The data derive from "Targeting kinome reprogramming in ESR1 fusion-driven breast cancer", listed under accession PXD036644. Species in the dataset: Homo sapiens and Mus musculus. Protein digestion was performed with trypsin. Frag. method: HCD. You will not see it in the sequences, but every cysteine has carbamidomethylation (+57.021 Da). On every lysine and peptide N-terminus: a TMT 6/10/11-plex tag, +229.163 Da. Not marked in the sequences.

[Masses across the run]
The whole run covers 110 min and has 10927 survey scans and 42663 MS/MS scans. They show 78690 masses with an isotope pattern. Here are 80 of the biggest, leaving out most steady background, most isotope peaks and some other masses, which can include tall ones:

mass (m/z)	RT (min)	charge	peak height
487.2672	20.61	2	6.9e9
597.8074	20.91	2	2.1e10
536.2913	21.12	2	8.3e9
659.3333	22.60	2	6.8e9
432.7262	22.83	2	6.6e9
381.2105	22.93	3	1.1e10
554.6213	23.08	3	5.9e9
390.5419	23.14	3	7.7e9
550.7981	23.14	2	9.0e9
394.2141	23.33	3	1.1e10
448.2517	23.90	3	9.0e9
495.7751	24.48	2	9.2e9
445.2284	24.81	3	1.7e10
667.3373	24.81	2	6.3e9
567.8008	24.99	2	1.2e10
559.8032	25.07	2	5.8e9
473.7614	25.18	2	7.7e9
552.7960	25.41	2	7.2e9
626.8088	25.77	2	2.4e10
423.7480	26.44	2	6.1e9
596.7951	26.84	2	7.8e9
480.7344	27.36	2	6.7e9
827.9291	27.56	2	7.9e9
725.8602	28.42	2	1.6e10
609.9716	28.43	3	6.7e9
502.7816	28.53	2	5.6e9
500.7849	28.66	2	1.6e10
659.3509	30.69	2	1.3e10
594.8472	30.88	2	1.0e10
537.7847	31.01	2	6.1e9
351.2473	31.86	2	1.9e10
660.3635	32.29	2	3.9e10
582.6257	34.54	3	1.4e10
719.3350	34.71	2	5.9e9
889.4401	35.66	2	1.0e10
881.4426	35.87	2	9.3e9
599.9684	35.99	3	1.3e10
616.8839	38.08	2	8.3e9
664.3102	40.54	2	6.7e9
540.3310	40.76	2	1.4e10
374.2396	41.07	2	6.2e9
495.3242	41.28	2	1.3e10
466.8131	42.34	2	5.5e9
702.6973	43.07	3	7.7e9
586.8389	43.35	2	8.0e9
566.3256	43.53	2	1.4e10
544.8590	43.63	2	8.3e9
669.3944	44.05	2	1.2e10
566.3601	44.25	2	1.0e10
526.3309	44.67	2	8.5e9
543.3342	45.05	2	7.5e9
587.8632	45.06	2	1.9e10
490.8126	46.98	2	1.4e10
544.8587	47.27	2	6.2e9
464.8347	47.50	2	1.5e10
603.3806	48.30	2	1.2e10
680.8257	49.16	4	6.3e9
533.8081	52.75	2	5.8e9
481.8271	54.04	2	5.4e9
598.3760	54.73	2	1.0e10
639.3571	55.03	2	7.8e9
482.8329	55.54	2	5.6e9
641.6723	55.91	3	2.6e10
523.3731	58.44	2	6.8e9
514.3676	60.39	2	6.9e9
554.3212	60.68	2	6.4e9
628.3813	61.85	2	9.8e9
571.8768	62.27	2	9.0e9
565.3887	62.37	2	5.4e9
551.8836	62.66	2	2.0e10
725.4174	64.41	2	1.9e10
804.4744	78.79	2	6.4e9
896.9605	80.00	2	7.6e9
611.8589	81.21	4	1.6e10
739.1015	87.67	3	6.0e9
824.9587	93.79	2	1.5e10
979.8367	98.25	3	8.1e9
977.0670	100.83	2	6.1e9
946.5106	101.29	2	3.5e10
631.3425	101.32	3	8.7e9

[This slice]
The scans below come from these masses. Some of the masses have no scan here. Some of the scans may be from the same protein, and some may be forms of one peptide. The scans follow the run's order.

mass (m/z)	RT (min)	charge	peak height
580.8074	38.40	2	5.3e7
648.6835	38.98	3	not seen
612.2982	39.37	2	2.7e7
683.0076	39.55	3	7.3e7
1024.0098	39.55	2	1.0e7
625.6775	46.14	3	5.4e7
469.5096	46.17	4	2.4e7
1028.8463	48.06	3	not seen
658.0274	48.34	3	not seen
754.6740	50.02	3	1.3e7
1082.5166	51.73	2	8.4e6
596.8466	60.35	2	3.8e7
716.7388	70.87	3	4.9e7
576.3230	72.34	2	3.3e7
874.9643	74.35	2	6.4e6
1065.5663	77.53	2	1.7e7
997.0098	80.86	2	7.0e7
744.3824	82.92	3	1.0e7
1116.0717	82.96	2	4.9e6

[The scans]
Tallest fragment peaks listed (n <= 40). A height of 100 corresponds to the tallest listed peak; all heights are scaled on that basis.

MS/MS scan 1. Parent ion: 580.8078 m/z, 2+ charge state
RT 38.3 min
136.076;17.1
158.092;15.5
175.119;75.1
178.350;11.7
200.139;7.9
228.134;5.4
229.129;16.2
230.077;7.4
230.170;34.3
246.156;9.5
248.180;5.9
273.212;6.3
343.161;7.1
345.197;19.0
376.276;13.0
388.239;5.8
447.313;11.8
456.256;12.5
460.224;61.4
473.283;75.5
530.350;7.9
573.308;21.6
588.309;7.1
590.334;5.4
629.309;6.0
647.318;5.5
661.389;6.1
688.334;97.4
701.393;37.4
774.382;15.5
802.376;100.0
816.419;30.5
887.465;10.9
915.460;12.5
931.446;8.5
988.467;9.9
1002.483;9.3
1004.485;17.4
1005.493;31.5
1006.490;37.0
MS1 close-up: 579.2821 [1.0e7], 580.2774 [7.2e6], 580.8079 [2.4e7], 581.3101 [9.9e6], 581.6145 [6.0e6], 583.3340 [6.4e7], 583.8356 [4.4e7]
Peaks accounted for: 158.092 = y1-NH3, 175.119 = y1, 200.139 = internal NI-CO, 228.134 = internal NI, 229.129 = y2-NH3, 230.077 = internal DN, 230.170 = whole tag, 246.156 = y2, 343.161 = internal IDN, 345.197 = b1, 456.256 = y4-NH3, 460.224 = b2, 473.283 = y4, 573.308 = b3, 588.309 = y5, 688.334 = b4, 701.393 = y6, 774.382 = a5, 802.376 = b5, 816.419 = y7, 887.465 = a6, 915.460 = b6
Suggested sequence: DDIDNIAR
Match confidence: 99%

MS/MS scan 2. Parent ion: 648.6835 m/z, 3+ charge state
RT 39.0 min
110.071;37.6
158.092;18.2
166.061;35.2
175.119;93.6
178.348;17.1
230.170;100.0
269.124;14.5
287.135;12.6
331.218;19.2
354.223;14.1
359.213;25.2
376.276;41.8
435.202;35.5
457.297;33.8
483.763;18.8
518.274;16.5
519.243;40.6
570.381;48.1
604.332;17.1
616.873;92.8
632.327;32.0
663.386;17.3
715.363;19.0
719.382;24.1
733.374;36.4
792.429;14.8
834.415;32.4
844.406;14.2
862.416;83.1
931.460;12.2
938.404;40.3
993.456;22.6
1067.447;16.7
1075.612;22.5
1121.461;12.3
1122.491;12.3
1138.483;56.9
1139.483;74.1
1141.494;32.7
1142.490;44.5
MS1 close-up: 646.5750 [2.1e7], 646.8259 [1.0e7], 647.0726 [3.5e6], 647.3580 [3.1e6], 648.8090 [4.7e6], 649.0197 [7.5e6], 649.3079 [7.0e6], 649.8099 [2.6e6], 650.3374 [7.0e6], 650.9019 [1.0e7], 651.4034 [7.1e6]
Peaks accounted for: 110.071 = immonium H, 230.170 = whole tag, 354.223 = b4^2, 376.276 = y1, 457.297 = b2, 483.763 = b7^2, 518.274 = b8-H2O^2, 570.381 = b3, 632.327 = b10-H2O^2, 663.386 = y4, 792.429 = y5
Suggested sequence: NIIHGSDSVESAEK
Match confidence: 99%
Probable second peptide in the scan: ECLTEMER [z=2] - 175.119 = y1, 435.202 = y3, 519.243 = b2, 733.374 = b4, 862.416 = b5, 938.404 = y7, 993.456 = b6

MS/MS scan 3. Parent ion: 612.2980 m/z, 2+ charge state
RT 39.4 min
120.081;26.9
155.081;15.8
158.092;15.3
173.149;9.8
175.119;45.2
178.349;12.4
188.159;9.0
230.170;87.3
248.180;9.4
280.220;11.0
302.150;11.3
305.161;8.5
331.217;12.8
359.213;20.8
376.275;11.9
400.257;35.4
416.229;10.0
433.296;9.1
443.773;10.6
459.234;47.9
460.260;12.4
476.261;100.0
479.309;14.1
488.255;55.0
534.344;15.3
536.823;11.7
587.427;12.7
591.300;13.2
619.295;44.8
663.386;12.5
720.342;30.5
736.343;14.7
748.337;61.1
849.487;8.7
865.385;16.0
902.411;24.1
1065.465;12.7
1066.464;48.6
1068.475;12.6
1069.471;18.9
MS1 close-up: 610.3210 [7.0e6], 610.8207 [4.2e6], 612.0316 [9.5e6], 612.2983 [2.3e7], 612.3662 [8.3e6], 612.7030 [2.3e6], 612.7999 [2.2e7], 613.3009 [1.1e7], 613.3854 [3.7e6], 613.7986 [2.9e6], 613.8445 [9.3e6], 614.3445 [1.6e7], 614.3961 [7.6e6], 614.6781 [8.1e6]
Peaks accounted for: 120.081 = immonium F, 155.081 = internal PG, 158.092 = y1-NH3, 175.119 = y1, 230.170 = whole tag, 302.150 = internal PGF, 305.161 = y2-NH3, 331.217 = a1, 359.213 = b1, 459.234 = y4-NH3, 460.260 = a2, 476.261 = y4, 488.255 = b2, 591.300 = a3, 619.295 = b3, 720.342 = a4, 736.343 = y6, 748.337 = b4, 865.385 = y7, 902.411 = b6
Suggested sequence: EEMEPGFR
Match confidence: 99%

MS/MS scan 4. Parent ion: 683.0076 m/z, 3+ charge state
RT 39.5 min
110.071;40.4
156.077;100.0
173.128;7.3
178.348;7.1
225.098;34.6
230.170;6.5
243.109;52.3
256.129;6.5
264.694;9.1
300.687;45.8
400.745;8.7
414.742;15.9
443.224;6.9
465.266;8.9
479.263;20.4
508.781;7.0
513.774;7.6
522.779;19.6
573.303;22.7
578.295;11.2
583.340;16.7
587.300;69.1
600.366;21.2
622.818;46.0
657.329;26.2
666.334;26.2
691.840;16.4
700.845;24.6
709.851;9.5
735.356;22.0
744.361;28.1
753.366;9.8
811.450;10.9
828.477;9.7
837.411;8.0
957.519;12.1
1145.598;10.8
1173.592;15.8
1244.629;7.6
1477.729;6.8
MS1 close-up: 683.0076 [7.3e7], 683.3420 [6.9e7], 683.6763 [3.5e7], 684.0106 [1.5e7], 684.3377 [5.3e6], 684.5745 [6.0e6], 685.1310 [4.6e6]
Peaks accounted for: 110.071 = immonium H, 156.077 = y1, 225.098 = y2-H2O, 230.170 = whole tag, 243.109 = y2, 300.687 = b3^2, 414.742 = b5^2, 443.224 = y4, 479.263 = b6^2, 513.774 = b7-H2O^2, 522.779 = b7^2, 578.295 = b8-H2O^2, 583.340 = b3-NH3, 587.300 = b8^2, 600.366 = b3, 622.818 = b9^2, 657.329 = b10-H2O^2, 666.334 = b10^2, 700.845 = b11-H2O^2, 709.851 = b11^2, 744.361 = b12-H2O^2, 753.366 = b12^2, 811.450 = b5-NH3, 828.477 = b5, 837.411 = b14-H2O^2, 957.519 = b6, 1145.598 = a8, 1173.592 = b8, 1244.629 = b9
Suggested sequence: RVDVEESEASSSVSISH
Match confidence: 99%

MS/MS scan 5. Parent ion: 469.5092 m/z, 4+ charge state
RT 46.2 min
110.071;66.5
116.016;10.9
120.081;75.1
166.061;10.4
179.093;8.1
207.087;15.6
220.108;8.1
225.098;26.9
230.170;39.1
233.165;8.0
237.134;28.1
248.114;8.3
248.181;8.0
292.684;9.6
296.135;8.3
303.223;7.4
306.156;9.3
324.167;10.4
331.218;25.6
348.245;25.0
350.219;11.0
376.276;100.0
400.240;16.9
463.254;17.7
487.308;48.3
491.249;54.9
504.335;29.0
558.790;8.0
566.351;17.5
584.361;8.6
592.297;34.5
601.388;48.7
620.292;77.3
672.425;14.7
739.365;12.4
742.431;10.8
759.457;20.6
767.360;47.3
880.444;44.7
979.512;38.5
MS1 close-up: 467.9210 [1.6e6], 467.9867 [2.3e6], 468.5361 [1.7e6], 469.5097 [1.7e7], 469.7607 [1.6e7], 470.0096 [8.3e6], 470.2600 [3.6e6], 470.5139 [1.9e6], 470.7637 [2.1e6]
Peaks accounted for: 110.071 = immonium H, 120.081 = immonium F, 207.087 = internal HS-H2O, 225.098 = internal HS, 230.170 = whole tag, 237.134 = internal VH, 292.684 = y3-NH3^2, 296.135 = internal HSA, 303.223 = a1, 306.156 = internal VHS-H2O, 324.167 = internal VHS, 331.218 = b1, 350.219 = internal IVH, 376.276 = y1, 463.254 = a2, 487.308 = y2-NH3, 491.249 = b2, 504.335 = y2, 558.790 = b7^2, 584.361 = y3-NH3, 592.297 = a3, 601.388 = y3, 620.292 = b3, 672.425 = y4, 739.365 = a4, 742.431 = y5-NH3, 759.457 = y5, 767.360 = b4, 880.444 = b5, 979.512 = b6
Suggested sequence: TCEFIVHSAPQK
Match confidence: 99%

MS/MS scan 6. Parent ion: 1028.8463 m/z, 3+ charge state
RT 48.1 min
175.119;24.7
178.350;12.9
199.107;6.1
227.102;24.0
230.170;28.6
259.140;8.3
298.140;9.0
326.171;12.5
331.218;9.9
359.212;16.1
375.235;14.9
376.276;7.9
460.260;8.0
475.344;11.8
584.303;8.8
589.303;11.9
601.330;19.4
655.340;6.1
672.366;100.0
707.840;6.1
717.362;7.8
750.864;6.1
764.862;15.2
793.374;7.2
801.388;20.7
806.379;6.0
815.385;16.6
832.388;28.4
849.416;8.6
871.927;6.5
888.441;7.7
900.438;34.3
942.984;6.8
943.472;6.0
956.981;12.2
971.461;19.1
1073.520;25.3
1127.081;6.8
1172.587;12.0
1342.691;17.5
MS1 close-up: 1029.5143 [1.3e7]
Peaks accounted for: 175.119 = y1, 199.107 = internal PE-CO, 227.102 = internal PE, 230.170 = whole tag, 259.140 = y2-NH3, 298.140 = internal APE, 326.171 = internal PEV, 331.218 = a1, 359.212 = b1, 375.235 = y3, 460.260 = b2, 584.303 = y5-NH3, 589.303 = b3, 601.330 = y5, 655.340 = y6-NH3, 672.366 = y6, 707.840 = b10^2, 717.362 = b4, 764.862 = b11^2, 806.379 = b12-H2O^2, 815.385 = b12^2, 832.388 = b5, 871.927 = b13^2, 888.441 = y8, 900.438 = b14^2, 956.981 = b15^2, 971.461 = b6-NH3, 1073.520 = y10, 1127.081 = y21^2, 1342.691 = y13
Suggested sequence: ETEQDRPSQNNTIGLVGQTDAPEVTR
Match confidence: 99%

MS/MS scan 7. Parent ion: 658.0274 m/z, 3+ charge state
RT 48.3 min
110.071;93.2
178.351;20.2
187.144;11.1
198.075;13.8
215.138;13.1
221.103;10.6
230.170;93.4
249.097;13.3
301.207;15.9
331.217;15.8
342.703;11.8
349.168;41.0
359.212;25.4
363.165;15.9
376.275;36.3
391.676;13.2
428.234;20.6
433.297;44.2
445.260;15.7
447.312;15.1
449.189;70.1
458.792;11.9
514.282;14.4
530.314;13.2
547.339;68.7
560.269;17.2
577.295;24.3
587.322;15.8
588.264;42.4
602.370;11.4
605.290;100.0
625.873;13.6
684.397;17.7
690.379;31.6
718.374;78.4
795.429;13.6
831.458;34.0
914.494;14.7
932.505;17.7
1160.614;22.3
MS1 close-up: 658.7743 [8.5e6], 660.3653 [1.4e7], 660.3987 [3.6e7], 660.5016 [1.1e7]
Peaks accounted for: 110.071 = immonium H, 187.144 = internal IT-CO, 215.138 = internal IT, 230.170 = whole tag, 301.207 = b1, 342.703 = y4^2, 376.275 = y1, 433.297 = y2, 445.260 = b3, 530.314 = y3-NH3, 547.339 = y3, 577.295 = a4, 605.290 = b4, 684.397 = y4, 690.379 = a5, 718.374 = b5, 795.429 = y5-NH3, 831.458 = b6, 914.494 = b7-H2O, 932.505 = b7, 1160.614 = b9
Suggested sequence: ASGCLITLDQHNGK
Match confidence: 80%
Runners-up: ASGCLLTLDQHNGK 15%

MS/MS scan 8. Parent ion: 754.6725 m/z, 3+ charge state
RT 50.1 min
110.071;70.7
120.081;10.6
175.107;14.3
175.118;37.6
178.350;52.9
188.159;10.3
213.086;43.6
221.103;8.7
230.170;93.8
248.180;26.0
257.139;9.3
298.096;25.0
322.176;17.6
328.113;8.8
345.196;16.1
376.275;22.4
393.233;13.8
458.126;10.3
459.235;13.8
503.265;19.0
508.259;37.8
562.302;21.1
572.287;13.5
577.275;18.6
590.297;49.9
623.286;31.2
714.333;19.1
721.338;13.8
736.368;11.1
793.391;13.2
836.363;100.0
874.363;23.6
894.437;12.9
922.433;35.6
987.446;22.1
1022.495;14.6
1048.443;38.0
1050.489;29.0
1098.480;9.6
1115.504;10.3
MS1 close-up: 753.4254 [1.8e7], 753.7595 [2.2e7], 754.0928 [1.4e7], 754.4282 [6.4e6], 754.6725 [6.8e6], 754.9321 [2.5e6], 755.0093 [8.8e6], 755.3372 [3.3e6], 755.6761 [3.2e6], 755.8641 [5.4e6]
Peaks accounted for: 110.071 = immonium H, 175.118 = y1, 213.086 = internal DP, 230.170 = whole tag, 298.096 = internal CH, 328.113 = internal DPD, 345.196 = b1, 458.126 = internal CHC, 503.265 = b3, 562.302 = a4, 572.287 = b4-H2O, 577.275 = y4, 590.297 = b4, 714.333 = y5, 721.338 = b5, 836.363 = b6, 874.363 = y6, 987.446 = y7, 1048.443 = b8, 1098.480 = y8-NH3, 1115.504 = y8
Suggested sequence: DTGSMDPDVQLCHCIER
Match confidence: 99%

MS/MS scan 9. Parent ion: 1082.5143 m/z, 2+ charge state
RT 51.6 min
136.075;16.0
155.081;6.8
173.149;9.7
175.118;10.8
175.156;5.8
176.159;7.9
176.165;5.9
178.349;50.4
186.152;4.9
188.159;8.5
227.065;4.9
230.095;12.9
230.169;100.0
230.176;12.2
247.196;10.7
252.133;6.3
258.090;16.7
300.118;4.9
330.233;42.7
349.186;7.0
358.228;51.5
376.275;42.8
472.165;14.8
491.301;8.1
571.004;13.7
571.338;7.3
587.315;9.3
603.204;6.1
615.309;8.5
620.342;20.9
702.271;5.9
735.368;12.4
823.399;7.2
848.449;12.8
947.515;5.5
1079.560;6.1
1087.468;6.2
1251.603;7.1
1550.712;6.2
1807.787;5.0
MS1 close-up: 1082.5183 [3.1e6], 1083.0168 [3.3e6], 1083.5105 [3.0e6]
Peaks accounted for: 230.169 = whole tag, 300.118 = internal PSD, 330.233 = a1, 358.228 = b1, 376.275 = y1, 472.165 = internal PSDGD, 491.301 = y2, 587.315 = a3, 603.204 = internal PSDGDM, 615.309 = b3, 620.342 = y3, 735.368 = y4, 848.449 = y5, 947.515 = y6
Suggested sequence: QPCPSDGDMVIDEDK
Match confidence: 99%

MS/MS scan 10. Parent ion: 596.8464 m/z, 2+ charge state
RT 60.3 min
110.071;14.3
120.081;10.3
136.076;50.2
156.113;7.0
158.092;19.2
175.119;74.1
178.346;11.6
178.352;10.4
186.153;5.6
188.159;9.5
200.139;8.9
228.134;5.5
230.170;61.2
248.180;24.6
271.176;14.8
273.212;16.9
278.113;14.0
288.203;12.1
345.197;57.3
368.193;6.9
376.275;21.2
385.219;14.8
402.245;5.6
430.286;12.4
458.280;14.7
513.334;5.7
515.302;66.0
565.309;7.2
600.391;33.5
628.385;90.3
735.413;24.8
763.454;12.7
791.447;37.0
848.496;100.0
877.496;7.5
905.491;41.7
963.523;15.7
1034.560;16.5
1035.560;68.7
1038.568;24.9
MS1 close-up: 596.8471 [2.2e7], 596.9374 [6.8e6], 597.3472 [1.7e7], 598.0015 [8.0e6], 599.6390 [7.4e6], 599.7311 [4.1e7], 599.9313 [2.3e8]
Peaks accounted for: 136.076 = immonium Y, 158.092 = y1-NH3, 175.119 = y1, 200.139 = internal NL-CO, 228.134 = internal NL, 230.170 = whole tag, 271.176 = y2-NH3, 278.113 = internal YN, 288.203 = y2, 345.197 = b1, 385.219 = y3-NH3, 402.245 = y3, 430.286 = a2, 458.280 = b2, 515.302 = b3, 565.309 = y4, 600.391 = a4, 628.385 = b4, 735.413 = y6, 763.454 = a5, 791.447 = b5, 848.496 = y7, 877.496 = a6, 905.491 = b6
Suggested sequence: DIGLYNLR
Match confidence: 99%

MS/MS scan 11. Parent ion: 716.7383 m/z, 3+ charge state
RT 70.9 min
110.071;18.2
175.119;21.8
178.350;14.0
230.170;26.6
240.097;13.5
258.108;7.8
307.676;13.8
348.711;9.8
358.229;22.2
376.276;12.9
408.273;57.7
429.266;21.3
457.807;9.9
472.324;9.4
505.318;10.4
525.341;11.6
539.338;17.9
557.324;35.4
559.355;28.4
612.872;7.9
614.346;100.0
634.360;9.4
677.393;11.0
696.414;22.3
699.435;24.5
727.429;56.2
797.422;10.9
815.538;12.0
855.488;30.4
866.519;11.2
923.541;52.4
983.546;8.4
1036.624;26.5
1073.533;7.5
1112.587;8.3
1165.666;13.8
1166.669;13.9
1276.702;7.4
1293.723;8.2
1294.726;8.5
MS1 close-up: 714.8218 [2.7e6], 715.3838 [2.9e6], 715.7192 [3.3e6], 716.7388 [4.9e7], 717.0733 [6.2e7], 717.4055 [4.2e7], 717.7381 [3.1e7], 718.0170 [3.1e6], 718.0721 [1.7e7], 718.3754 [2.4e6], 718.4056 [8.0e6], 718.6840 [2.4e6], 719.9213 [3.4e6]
Peaks accounted for: 110.071 = immonium H, 175.119 = y1, 230.170 = whole tag, 240.097 = internal QE-H2O, 258.108 = internal QE, 348.711 = y6^2, 358.229 = b1, 429.266 = b2, 472.324 = y4, 557.324 = b3, 559.355 = y5, 614.346 = b4, 696.414 = y6, 699.435 = a5, 727.429 = b5, 855.488 = b6, 866.519 = y8, 923.541 = y9, 983.546 = b7, 1036.624 = y10, 1112.587 = b8, 1165.666 = y11, 1166.669 = y11 M+1, 1276.702 = y12-NH3, 1293.723 = y12, 1294.726 = y12 M+1
Suggested sequence: QAQGLQQELGGLHSALLR
Match confidence: 99%

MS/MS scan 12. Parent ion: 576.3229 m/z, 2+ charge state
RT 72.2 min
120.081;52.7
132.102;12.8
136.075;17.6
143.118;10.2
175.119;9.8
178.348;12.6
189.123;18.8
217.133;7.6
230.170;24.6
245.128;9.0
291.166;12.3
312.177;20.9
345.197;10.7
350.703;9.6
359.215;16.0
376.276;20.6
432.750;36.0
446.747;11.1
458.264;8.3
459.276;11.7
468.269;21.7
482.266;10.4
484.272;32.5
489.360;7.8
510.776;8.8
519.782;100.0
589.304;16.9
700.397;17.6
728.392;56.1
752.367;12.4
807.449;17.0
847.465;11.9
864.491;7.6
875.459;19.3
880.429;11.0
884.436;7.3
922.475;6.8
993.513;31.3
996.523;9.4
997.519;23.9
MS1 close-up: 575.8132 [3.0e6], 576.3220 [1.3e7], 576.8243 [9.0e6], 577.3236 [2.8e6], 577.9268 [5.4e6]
Peaks accounted for: 120.081 = immonium F, 132.102 = y1, 189.123 = y2, 230.170 = whole tag, 345.197 = b1, 446.747 = b5^2, 482.266 = b6^2, 484.272 = b2-NH3, 510.776 = b7^2, 728.392 = b4-NH3, 807.449 = y7, 875.459 = b5-NH3
Suggested sequence: DRPFFAGL
Match confidence: 95%

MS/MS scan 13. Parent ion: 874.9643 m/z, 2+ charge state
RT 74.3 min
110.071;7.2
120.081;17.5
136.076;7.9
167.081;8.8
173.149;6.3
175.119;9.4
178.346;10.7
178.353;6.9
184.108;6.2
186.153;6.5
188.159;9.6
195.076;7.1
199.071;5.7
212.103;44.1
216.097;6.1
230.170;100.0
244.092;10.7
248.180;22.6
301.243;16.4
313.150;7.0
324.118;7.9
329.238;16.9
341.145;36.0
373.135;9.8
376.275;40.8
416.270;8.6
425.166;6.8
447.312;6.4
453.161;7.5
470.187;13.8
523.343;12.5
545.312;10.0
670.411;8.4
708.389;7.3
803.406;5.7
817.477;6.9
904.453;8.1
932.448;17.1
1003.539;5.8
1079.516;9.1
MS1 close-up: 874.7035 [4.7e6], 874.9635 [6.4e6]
Peaks accounted for: 120.081 = immonium F, 230.170 = whole tag, 301.243 = a1, 329.238 = b1, 376.275 = y1, 416.270 = b2, 523.343 = y2, 545.312 = b3, 670.411 = y3, 803.406 = b6, 817.477 = y4, 904.453 = a7, 932.448 = b7, 1003.539 = y6, 1079.516 = b8
Suggested sequence: VSESNGEFFFK
Match confidence: 99%

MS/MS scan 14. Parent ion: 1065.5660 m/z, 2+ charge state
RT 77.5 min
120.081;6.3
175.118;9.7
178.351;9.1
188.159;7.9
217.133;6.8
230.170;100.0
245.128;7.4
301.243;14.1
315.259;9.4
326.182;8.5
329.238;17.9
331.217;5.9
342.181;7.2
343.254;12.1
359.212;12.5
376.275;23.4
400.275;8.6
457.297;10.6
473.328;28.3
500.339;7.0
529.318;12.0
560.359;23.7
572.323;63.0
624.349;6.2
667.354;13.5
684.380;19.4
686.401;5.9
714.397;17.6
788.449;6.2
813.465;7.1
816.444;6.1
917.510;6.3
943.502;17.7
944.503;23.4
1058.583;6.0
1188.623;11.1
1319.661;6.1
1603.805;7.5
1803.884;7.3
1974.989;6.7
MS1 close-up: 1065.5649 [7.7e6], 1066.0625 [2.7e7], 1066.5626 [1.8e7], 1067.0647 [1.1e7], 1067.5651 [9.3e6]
Peaks accounted for: 120.081 = immonium F, 230.170 = whole tag, 331.217 = a1, 359.212 = b1, 376.275 = y1, 529.318 = b3, 686.401 = a5, 714.397 = b5
Suggested sequence: ELGQGSFGMVYEGVAK
Match confidence: 90%

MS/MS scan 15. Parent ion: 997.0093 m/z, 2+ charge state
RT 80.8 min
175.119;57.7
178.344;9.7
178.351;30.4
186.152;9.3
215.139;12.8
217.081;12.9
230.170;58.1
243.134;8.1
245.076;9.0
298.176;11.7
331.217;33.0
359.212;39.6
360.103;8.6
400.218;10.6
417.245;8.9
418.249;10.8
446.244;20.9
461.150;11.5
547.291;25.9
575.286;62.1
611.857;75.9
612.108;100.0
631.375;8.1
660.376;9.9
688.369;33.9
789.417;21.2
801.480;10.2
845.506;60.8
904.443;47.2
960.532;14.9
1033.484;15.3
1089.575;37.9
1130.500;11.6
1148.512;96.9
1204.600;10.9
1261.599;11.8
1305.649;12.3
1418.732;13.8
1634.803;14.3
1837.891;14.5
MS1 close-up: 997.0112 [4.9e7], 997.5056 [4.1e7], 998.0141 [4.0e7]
Peaks accounted for: 175.119 = y1, 215.139 = internal LT, 217.081 = internal SE, 230.170 = whole tag, 243.134 = internal EL, 245.076 = internal DE, 331.217 = a1, 359.212 = b1, 360.103 = internal DED, 400.218 = y3-NH3, 417.245 = y3, 418.249 = a2, 446.244 = b2, 461.150 = internal TDED, 547.291 = a3, 575.286 = b3, 631.375 = y5, 660.376 = a4, 688.369 = b4, 789.417 = b5, 845.506 = y7, 904.443 = b6, 960.532 = y8, 1033.484 = b7, 1089.575 = y9, 1130.500 = b8-H2O, 1148.512 = b8, 1204.600 = y10, 1261.599 = b9, 1305.649 = y11, 1418.732 = y12, 1634.803 = y14
Suggested sequence: ESELTDEDITTILER
Match confidence: 99%

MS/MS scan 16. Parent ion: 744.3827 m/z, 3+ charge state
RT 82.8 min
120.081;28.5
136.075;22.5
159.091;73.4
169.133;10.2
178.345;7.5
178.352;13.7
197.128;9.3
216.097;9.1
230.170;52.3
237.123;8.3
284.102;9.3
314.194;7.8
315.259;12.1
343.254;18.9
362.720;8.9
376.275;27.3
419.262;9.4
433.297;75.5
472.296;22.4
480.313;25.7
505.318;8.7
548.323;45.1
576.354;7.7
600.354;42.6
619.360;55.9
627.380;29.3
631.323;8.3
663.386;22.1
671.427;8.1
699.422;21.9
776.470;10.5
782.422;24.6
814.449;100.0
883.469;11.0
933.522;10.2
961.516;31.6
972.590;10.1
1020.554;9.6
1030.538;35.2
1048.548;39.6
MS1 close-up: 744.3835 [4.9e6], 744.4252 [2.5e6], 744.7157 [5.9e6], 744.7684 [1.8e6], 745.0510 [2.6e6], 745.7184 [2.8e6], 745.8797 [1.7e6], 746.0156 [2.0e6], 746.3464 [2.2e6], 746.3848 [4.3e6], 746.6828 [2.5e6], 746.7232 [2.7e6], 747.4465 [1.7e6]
Peaks accounted for: 120.081 = immonium F, 136.075 = immonium Y, 159.091 = immonium W, 216.097 = internal NT, 230.170 = whole tag, 315.259 = a1, 343.254 = b1, 376.275 = y1, 433.297 = y2, 472.296 = b2, 548.323 = y3, 600.354 = b3, 619.360 = y4, 671.427 = a4, 699.422 = b4, 782.422 = y5, 814.449 = b5, 883.469 = y6, 933.522 = a6, 961.516 = b6, 1020.554 = a7, 1030.538 = b7-H2O, 1048.548 = b7
Suggested sequence: IEQVDFSWNTYADGK
Match confidence: 99%

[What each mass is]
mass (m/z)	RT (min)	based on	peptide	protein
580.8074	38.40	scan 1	DDIDNIAR	SMARCA1
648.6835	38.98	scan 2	NIIHGSDSVESAEK	NME1 (or a close relative)
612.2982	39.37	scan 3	EEMEPGFR	IGF1R
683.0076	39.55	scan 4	RVDVEESEASSSVSISH	LMNB1
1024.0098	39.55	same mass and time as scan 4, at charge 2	RVDVEESEASSSVSISH	LMNB1
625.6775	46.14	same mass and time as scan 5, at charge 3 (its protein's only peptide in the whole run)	TCEFIVHSAPQK	VPS26C (rests on one peptide)
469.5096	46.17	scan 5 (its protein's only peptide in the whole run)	TCEFIVHSAPQK	VPS26C (rests on one peptide)
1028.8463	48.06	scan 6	ETEQDRPSQNNTIGLVGQTDAPEVTR	INTS2
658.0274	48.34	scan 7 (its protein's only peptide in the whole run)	ASGCLITLDQHNGK (I or L uncertain)	ERCC8 (rests on one peptide)
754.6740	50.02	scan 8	DTGSMDPDVQLCHCIER	INTS2
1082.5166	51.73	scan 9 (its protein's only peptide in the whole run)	QPCPSDGDMVIDEDK	Psip1 (rests on one peptide)
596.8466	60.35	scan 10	DIGLYNLR	IGF1R
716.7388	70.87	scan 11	QAQGLQQELGGLHSALLR	INTS2
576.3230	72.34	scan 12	DRPFFAGL	NME1 (or a close relative)
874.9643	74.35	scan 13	VSESNGEFFFK	INTS2
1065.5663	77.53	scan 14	ELGQGSFGMVYEGVAK	IGF1R
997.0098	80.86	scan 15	ESELTDEDITTILER	SMARCA1
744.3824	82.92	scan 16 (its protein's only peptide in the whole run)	IEQVDFSWNTYADGK	ATP8B1 (rests on one peptide)
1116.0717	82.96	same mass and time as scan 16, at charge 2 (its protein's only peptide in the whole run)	IEQVDFSWNTYADGK	ATP8B1 (rests on one peptide)

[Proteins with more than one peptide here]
- Scans 1 and 15: 2 peptides of SWI/SNF-related matrix-associated actin-dependent regulator of chromatin subfamily A member 1 (SMARCA1, P28370). These scans cover residues 669-683 and 866-873 of its 1042 residues.
- Scans 2 and 12: 2 peptides of Nucleoside diphosphate kinase A (NME1, P15531). These scans cover residues 57-64 and 115-128 of its 152 residues. Each could also come from a close relative.
- Scans 3, 10 and 14: 3 peptides of Insulin-like growth factor 1 receptor (IGF1R, P08069). These scans cover residues 127-134, 1004-1019 and 1268-1275 of its 1367 residues.
- Scans 6, 8, 11 and 13: 4 peptides of Integrator complex subunit 2 (INTS2, Q9H0H0). These scans cover residues 153-163, 695-712, 898-923 and 1175-1191 of its 1204 residues.